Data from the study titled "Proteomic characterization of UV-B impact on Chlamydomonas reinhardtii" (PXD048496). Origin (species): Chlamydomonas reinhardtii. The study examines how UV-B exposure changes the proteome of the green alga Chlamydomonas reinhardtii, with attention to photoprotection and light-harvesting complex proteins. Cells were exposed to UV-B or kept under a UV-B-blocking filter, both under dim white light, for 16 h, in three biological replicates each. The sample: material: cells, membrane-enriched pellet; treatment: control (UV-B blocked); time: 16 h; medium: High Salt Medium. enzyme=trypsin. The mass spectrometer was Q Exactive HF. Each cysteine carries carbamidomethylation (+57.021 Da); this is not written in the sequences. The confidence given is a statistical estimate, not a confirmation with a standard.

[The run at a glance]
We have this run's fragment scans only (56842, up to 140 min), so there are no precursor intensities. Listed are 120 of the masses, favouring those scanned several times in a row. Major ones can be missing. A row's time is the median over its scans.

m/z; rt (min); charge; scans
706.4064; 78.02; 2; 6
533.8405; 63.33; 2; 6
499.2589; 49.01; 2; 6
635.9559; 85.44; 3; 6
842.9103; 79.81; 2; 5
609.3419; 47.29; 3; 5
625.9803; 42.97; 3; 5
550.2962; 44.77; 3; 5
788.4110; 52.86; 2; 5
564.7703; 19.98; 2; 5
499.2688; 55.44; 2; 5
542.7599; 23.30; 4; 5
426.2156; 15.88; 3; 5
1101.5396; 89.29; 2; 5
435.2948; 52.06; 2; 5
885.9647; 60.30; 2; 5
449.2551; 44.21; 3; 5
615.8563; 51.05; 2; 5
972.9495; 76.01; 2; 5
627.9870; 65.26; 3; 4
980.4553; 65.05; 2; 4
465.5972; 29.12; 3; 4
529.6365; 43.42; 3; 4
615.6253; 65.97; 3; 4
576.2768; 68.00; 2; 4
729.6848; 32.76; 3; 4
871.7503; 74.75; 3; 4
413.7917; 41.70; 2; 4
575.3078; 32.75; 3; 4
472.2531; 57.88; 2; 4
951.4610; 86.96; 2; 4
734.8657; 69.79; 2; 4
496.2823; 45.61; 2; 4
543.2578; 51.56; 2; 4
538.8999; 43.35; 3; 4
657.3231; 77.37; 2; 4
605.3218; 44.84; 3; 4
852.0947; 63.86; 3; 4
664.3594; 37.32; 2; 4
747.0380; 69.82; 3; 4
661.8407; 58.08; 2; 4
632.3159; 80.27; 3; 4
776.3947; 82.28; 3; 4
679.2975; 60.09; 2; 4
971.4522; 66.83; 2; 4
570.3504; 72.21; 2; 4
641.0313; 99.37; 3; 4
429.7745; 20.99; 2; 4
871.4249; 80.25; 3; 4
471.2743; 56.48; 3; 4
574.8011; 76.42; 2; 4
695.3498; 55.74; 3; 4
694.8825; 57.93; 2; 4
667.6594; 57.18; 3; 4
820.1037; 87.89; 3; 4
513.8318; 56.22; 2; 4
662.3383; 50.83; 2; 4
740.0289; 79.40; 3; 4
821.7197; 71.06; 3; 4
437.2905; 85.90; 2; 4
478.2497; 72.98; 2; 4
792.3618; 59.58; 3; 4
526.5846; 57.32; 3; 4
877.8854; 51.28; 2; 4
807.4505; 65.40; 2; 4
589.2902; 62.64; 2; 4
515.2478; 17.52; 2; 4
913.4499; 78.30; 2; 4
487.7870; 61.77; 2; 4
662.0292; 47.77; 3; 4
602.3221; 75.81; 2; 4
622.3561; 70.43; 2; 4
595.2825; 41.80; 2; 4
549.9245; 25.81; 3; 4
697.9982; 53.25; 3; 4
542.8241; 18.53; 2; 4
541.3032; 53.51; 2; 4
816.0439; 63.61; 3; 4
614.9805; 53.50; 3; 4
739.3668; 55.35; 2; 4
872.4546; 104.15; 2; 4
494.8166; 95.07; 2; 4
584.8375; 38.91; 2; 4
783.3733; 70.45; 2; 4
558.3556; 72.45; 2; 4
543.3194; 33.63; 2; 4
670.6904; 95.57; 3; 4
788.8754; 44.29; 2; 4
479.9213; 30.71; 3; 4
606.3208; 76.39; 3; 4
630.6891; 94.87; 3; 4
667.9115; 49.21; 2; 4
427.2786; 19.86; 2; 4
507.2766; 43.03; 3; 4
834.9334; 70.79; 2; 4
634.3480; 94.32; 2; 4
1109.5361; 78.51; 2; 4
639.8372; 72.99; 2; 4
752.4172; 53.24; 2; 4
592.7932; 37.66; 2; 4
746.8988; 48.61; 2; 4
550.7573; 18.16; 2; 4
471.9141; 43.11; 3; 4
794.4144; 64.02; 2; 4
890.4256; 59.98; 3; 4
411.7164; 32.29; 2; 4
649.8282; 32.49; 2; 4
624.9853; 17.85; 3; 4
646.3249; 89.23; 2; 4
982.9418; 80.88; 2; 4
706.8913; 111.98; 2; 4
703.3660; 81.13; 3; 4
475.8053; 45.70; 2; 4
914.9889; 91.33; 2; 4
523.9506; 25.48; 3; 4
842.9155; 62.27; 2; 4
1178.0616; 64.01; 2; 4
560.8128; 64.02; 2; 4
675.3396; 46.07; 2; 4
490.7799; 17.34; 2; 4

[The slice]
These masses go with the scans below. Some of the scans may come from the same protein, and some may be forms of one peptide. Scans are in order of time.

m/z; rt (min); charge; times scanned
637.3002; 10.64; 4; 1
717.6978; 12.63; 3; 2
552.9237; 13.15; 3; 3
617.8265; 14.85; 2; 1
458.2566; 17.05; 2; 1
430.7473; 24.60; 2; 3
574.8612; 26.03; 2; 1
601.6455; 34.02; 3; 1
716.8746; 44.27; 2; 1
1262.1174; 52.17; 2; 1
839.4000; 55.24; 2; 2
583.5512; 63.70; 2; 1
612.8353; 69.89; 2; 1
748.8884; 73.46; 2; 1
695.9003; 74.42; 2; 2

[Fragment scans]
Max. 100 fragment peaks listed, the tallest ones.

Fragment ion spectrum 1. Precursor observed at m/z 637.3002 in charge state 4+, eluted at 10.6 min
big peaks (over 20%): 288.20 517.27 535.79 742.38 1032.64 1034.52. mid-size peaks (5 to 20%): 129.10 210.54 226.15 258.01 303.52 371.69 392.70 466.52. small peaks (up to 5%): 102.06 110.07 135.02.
Labelled peaks: 102.06 E immonium, 110.07 H immonium, 288.20 y2+, 371.69 y6++, 517.27 y9++, 742.38 y6+
Rank 1: IKEEDDEGEDQPKPGHPNQDLR (60%)
Protein: Phosphodiesterase (CHLRE_07g342350v5, A0A2K3DKM3), if the peptide is right

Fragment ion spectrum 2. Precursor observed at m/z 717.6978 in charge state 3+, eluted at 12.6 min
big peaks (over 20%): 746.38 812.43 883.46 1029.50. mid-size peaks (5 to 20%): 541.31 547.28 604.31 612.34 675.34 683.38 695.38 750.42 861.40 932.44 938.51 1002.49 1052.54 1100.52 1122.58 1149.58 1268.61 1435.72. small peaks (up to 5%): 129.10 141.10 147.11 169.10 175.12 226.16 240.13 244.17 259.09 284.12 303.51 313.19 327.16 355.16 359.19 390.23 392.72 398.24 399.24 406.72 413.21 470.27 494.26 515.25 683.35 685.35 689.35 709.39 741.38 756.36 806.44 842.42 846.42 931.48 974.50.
Labelled peaks: 169.10 b2-NH3+, 175.12 y1+, 240.13 b3-NH3+, 284.12 int. PAD, 355.16 int. APAD, 399.24 b5+, 406.72 b10++, 470.27 b6+, 515.25 y11++, 541.31 b7+, 547.28 y5+, 604.31 y6+, 612.34 b8+, 675.34 y7+, 683.38 b9+, 746.38 y8+, 812.43 b10+, 842.42 b21-H2O++, 861.40 y9+, 883.46 b11+, 932.44 y10+, 1029.50 y11+, 1122.58 b14+, 1268.61 y14+
Rank 1: KGAAAAAAAEAPAAPADAAGPSTSR (99%)
Protein: RING-type domain-containing protein (CHLRE_01g007774v5, A0A2K3E565)

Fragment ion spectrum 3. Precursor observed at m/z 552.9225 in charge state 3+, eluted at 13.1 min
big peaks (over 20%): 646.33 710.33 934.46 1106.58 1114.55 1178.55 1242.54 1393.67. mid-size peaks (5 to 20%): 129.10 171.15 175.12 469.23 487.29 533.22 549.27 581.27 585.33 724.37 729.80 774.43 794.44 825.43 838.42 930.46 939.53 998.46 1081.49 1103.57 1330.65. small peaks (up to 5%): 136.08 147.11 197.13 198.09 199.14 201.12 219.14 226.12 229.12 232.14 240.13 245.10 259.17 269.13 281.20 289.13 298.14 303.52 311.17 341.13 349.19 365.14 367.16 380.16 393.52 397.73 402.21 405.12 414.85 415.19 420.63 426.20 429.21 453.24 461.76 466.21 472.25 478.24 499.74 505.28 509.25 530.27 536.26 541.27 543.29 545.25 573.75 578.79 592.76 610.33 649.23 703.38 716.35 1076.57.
Labelled peaks: 171.15 a2+, 175.12 y1+, 199.14 b2+, 232.14 y2+, 298.14 y5-H2O++, 402.21 y4-CH4SO+, 405.12 int. PM[+15.9949]C, 466.21 y4+, 499.74 y8++, 533.22 int. PM[+15.9949]CK, 646.33 y6-CH4SO+, 710.33 y6+, 838.42 y7+, 934.46 y8-CH4SO+, 998.46 y8+, 1081.49 y9-CH4SO+, 1178.55 y10-CH4SO+, 1242.54 y10+
Rank 1: VVTDPM[+15.9949]CKPFSM[+15.9949]GR (99%)
Protein: Glycerol-3-phosphate acyltransferase, chloroplastic (CHLRE_02g143000v5, A0A2K3E3Z9)

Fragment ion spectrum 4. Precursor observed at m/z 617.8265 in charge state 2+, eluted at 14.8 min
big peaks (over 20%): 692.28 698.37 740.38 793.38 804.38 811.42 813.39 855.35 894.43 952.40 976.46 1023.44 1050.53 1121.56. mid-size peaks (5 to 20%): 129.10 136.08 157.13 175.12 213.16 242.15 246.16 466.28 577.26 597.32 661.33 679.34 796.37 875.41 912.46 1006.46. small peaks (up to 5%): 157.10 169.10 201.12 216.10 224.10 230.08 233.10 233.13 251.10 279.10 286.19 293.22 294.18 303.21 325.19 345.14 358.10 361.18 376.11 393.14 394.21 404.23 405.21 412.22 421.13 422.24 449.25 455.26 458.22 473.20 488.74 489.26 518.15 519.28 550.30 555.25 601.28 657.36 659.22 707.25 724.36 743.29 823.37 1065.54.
Labelled peaks: 129.10 y1-H2O+, 157.13 a2+, 242.15 b3+, 294.18 y2+, 345.14 int. TNE, 404.23 y3-H2O+, 405.21 y3-NH3+, 422.24 y3+, 473.20 int. TNEQ, 550.30 y4+, 661.33 y5-H2O+, 679.34 y5+, 793.38 y6+, 894.43 y7+, 1050.53 y9+, 1121.56 y10+
Rank 1: LAGVTNEQQFK (99%)
Protein: Glycerol-3-phosphate acyltransferase, chloroplastic (CHLRE_02g143000v5, A0A2K3E3Z9)
Another precursor seems to contribute: VLAPYDSEDAR (2+, m/z 618.30): 175.12 y1+, 213.16 b2+, 246.16 y2+, 361.18 y3+, 577.26 y5+, 692.28 y6+, 855.35 y7+, 875.41 b8+, 952.40 y8+, 1023.44 y9+

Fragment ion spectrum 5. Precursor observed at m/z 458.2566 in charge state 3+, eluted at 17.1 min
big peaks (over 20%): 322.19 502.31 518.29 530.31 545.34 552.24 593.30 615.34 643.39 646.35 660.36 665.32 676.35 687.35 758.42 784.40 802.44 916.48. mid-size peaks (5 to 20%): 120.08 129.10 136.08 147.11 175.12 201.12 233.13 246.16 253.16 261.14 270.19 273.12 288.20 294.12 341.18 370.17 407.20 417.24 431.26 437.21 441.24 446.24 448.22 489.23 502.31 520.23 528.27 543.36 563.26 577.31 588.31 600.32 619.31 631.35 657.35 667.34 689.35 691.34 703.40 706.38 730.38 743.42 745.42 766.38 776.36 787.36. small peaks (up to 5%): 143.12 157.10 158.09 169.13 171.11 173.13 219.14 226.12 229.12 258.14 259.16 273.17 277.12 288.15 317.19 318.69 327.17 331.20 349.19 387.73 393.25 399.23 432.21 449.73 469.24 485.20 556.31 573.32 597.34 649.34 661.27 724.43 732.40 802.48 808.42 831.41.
Labelled peaks: 129.10 y1-H2O+, 136.08 Y immonium, 147.11 y1+, 175.12 b3-H2O++, 253.16 b2-NH3+, 270.19 b2+, 273.12 int. SGQ, 370.17 int. PSGQ, 431.26 y4+, 469.24 int. PSGQV, 489.23 int. PYLD, 502.31 a4+, 518.29 y5+, 530.31 b4+, 597.34 y6-H2O+, 615.34 y6+, 643.39 b5+, 758.42 b6+
Rank 1: LRPYLDPSGQVK (99%)
Protein: Putative aquaporin (CHLRE_12g549300v5, Q5VLJ9)

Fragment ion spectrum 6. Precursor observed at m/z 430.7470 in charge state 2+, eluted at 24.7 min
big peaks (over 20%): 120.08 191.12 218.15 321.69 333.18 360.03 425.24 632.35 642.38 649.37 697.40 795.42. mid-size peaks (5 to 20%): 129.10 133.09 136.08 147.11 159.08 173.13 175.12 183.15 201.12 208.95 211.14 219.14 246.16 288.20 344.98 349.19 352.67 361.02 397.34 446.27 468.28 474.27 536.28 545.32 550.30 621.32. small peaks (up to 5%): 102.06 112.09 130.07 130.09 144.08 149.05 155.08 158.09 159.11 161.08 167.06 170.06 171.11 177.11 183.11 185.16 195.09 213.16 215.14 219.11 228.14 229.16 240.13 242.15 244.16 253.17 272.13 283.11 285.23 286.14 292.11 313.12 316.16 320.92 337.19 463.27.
Labelled peaks: 120.08 F immonium, 129.10 y1-H2O+, 130.09 y1-NH3+, 147.11 y1+, 191.12 a2+, 201.12 y2-NH3+, 218.15 y2+, 219.11 b2+, 286.14 int. VDA, 316.16 b3+, 321.69 y6++, 425.24 int. PIVD, 545.32 y5+, 642.38 y6+
Rank 1: AFPIVDAK (98%)
Protein: Putative NADH:ubiquinone oxidoreductase 12.5 kDa subunit (CHLRE_07g333900v5, Q6V504)

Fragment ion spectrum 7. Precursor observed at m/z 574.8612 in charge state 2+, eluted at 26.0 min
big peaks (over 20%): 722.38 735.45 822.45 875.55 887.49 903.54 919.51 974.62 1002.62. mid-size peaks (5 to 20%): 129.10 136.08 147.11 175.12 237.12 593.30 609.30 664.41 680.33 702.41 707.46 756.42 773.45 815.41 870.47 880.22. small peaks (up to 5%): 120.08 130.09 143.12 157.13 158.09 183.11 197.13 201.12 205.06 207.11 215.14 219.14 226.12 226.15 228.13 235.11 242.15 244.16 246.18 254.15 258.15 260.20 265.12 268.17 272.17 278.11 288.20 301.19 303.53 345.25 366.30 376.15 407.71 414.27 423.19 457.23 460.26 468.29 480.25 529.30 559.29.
Labelled peaks: 129.10 y1-H2O+, 130.09 y1-NH3+, 147.11 y1+, 246.18 y2+, 268.17 int. PVA, 414.27 y4+, 468.29 b4+, 664.41 b6+, 707.46 a7+, 735.45 b7+, 903.54 b9+, 974.62 a10+, 1002.62 b10+
Rank 1: [+27.9949]-LVARPVAPAVK (80%)
Protein: Mitochondrial carrier protein (CHLRE_02g094250v5, A0A2K3E1H9), if the peptide is right

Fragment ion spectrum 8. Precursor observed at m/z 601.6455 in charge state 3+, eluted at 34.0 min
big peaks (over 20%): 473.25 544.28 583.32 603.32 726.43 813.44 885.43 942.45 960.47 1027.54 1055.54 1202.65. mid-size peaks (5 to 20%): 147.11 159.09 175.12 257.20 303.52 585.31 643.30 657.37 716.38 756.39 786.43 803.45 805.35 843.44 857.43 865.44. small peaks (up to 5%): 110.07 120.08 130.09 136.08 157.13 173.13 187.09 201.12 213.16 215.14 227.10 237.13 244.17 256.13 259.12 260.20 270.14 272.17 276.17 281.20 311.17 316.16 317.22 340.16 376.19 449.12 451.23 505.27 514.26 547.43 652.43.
Labelled peaks: 159.09 W immonium, 175.12 y1+, 237.13 y5++, 256.13 int. APS, 376.19 y4+, 473.25 y5+, 544.28 y6+, 657.37 y7+, 813.44 b8+, 843.44 y8+, 960.47 b9+
Rank 1: KLNEGGTLM[+15.9949]WIAPSGGR (90%)
Protein: Glycerol-3-phosphate acyltransferase, chloroplastic (CHLRE_02g143000v5, A0A2K3E3Z9)

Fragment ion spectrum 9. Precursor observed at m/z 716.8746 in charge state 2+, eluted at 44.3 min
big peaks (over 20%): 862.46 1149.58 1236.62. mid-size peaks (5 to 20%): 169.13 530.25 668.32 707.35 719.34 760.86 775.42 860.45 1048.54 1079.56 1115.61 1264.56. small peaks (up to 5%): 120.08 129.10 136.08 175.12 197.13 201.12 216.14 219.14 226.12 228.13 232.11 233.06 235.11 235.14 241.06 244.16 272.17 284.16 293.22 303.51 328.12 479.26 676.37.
Labelled peaks: 169.13 a2+, 175.12 y1+, 197.13 b2+, 201.12 int. IS, 284.16 b3+, 676.37 y6+, 775.42 y7+, 862.46 y8+, 1048.54 y9+, 1149.58 y10+, 1236.62 y11+
Rank 1: PVSTWSVISETAR (99%)
Protein: Mitochondrial carrier protein (CHLRE_02g094250v5, A0A2K3E1H9)

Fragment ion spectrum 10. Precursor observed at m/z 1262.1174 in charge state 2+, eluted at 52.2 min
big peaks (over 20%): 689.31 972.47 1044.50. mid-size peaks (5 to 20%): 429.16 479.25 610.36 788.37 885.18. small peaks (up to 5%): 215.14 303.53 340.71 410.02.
Labelled peaks: 215.14 b2+, 429.16 int. PTDD, 479.25 b4+, 689.31 y6+, 788.37 y7+, 972.47 y9+
Rank 1: TIYTLQALSTGSGDAAPSVPTDDNK via the M+1 peak (60%)
Protein: Mitochondrial carrier protein (CHLRE_02g094250v5, A0A2K3E1H9), if the peptide is right

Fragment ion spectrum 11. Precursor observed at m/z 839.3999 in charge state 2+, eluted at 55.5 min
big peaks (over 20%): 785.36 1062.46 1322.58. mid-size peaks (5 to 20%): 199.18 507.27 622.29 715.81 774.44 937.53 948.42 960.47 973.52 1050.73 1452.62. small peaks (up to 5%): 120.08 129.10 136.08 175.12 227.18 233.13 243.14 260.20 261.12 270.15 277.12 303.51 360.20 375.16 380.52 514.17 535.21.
Labelled peaks: 120.08 F immonium, 136.08 Y immonium, 175.12 y1+, 199.18 a2+, 227.18 b2+, 233.13 int. PY-CO, 261.12 int. PY, 360.20 y3+, 507.27 y4+, 622.29 y5+, 785.36 y6+, 948.42 y7+, 1062.46 y8+, 1322.58 y10+
Rank 1: LIEPYNYYDFGQR (99%)
Protein: Glycerol-3-phosphate acyltransferase, chloroplastic (CHLRE_02g143000v5, A0A2K3E3Z9)

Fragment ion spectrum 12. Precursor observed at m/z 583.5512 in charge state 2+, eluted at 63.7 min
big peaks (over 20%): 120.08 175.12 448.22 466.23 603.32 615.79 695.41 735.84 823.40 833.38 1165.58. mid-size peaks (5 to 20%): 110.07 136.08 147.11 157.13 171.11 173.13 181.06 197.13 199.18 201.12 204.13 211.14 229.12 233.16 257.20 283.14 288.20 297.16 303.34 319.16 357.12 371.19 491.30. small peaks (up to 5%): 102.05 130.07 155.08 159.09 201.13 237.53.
Labelled peaks: no ion series assigned
Rank 1: no confident match

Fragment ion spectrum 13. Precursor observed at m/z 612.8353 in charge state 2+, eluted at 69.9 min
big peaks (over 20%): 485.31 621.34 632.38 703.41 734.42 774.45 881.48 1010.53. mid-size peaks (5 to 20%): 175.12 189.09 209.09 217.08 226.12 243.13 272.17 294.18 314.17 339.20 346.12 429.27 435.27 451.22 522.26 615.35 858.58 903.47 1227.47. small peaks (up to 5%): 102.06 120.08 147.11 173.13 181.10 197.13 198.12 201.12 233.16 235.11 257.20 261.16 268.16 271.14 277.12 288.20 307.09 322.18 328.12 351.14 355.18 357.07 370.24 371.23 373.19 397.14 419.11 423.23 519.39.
Labelled peaks: 102.06 E immonium, 120.08 F immonium, 147.11 y1+, 181.10 a2+, 209.09 b2+, 294.18 a3+, 314.17 int. IEA, 322.18 b3+, 339.20 int. PQL, 370.24 y3-H2O+, 371.23 y3-NH3+, 423.23 a4+, 451.22 b4+, 485.31 y4+, 522.26 b5+, 615.35 y5-NH3+, 632.38 y5+, 703.41 y6+, 774.45 y7+
Rank 1: [-17.0265]-QPIEAAFPQLK (99%)
Protein: Small EDRK-rich factor-like N-terminal domain-containing protein (CHLRE_01g016850v5, A8HPM7)

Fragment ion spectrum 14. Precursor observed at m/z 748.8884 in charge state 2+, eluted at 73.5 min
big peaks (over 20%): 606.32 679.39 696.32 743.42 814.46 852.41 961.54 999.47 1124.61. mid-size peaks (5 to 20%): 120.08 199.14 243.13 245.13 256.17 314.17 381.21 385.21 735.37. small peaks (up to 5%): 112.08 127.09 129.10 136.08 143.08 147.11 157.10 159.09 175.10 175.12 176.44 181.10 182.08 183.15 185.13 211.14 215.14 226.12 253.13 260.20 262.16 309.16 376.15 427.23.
Labelled peaks: 120.08 F immonium, 129.10 y1-H2O+, 143.08 b2+, 147.11 y1+, 256.17 b3+, 314.17 int. ALE, 381.21 y3+, 385.21 b4+, 696.32 y6+, 852.41 y8+, 999.47 y9+
Rank 1: AALELFGVDEASFK (99%)
Protein: Phosphodiesterase (CHLRE_07g342350v5, A0A2K3DKM3)

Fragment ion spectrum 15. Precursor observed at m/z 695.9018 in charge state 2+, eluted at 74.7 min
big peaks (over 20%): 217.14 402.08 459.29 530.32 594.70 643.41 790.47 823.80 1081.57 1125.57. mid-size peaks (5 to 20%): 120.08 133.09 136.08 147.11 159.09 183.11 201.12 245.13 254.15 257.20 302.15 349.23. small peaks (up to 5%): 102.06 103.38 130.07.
Labelled peaks: 102.06 E immonium, 120.08 F immonium, 147.11 y1+, 183.11 b2-H2O+, 201.12 b2+, 254.15 b3-H2O+, 459.29 y5+, 530.32 y6+, 643.41 y7+, 790.47 y8+
Rank 1: LSATEVFLAGALAK (90%)
Protein: Mitochondrial carrier protein (CHLRE_02g094250v5, A0A2K3E1H9)

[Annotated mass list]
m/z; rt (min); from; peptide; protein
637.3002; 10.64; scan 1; IKEEDDEGEDQPKPGHPNQDLR (uncertain); Phosphodiesterase (A0A2K3DKM3), if the peptide is right
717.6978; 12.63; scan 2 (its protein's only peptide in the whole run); KGAAAAAAAEAPAAPADAAGPSTSR; RING-type domain-containing protein (A0A2K3E565) (rests on one peptide)
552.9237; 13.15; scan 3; VVTDPM[+15.9949]CKPFSM[+15.9949]GR; Glycerol-3-phosphate acyltransferase, chloroplastic (A0A2K3E3Z9)
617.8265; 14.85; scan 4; LAGVTNEQQFK; Glycerol-3-phosphate acyltransferase, chloroplastic (A0A2K3E3Z9)
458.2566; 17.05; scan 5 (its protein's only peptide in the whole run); LRPYLDPSGQVK; Putative aquaporin (Q5VLJ9) (rests on one peptide)
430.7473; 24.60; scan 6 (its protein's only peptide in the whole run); AFPIVDAK; Putative NADH:ubiquinone oxidoreductase 12.5 kDa subunit (Q6V504) (rests on one peptide)
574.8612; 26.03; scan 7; [+27.9949]-LVARPVAPAVK (uncertain); Mitochondrial carrier protein (A0A2K3E1H9), if the peptide is right
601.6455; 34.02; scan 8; KLNEGGTLM[+15.9949]WIAPSGGR; Glycerol-3-phosphate acyltransferase, chloroplastic (A0A2K3E3Z9)
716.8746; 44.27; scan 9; PVSTWSVISETAR; Mitochondrial carrier protein (A0A2K3E1H9)
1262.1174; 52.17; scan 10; TIYTLQALSTGSGDAAPSVPTDDNK via the M+1 peak (uncertain); Mitochondrial carrier protein (A0A2K3E1H9), if the peptide is right
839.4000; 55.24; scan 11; LIEPYNYYDFGQR; Glycerol-3-phosphate acyltransferase, chloroplastic (A0A2K3E3Z9)
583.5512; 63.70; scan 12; not assigned; -
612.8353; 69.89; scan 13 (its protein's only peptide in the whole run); [-17.0265]-QPIEAAFPQLK; Small EDRK-rich factor-like N-terminal domain-containing protein (A8HPM7) (rests on one peptide)
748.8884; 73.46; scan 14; AALELFGVDEASFK; Phosphodiesterase (A0A2K3DKM3)
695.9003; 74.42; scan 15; LSATEVFLAGALAK; Mitochondrial carrier protein (A0A2K3E1H9)

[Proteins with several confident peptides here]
- Scans 3, 4, 8 and 11: 4 peptides of Glycerol-3-phosphate acyltransferase, chloroplastic (CHLRE_02g143000v5, A0A2K3E3Z9). These scans cover residues 49-59, 131-143, 213-226 and 261-277 of its 410 residues.
- Scans 9 and 15: 2 peptides of Mitochondrial carrier protein (CHLRE_02g094250v5, A0A2K3E1H9). These scans cover residues 296-309 and 344-356 of its 429 residues. Scans 7 and 10 may belong here too.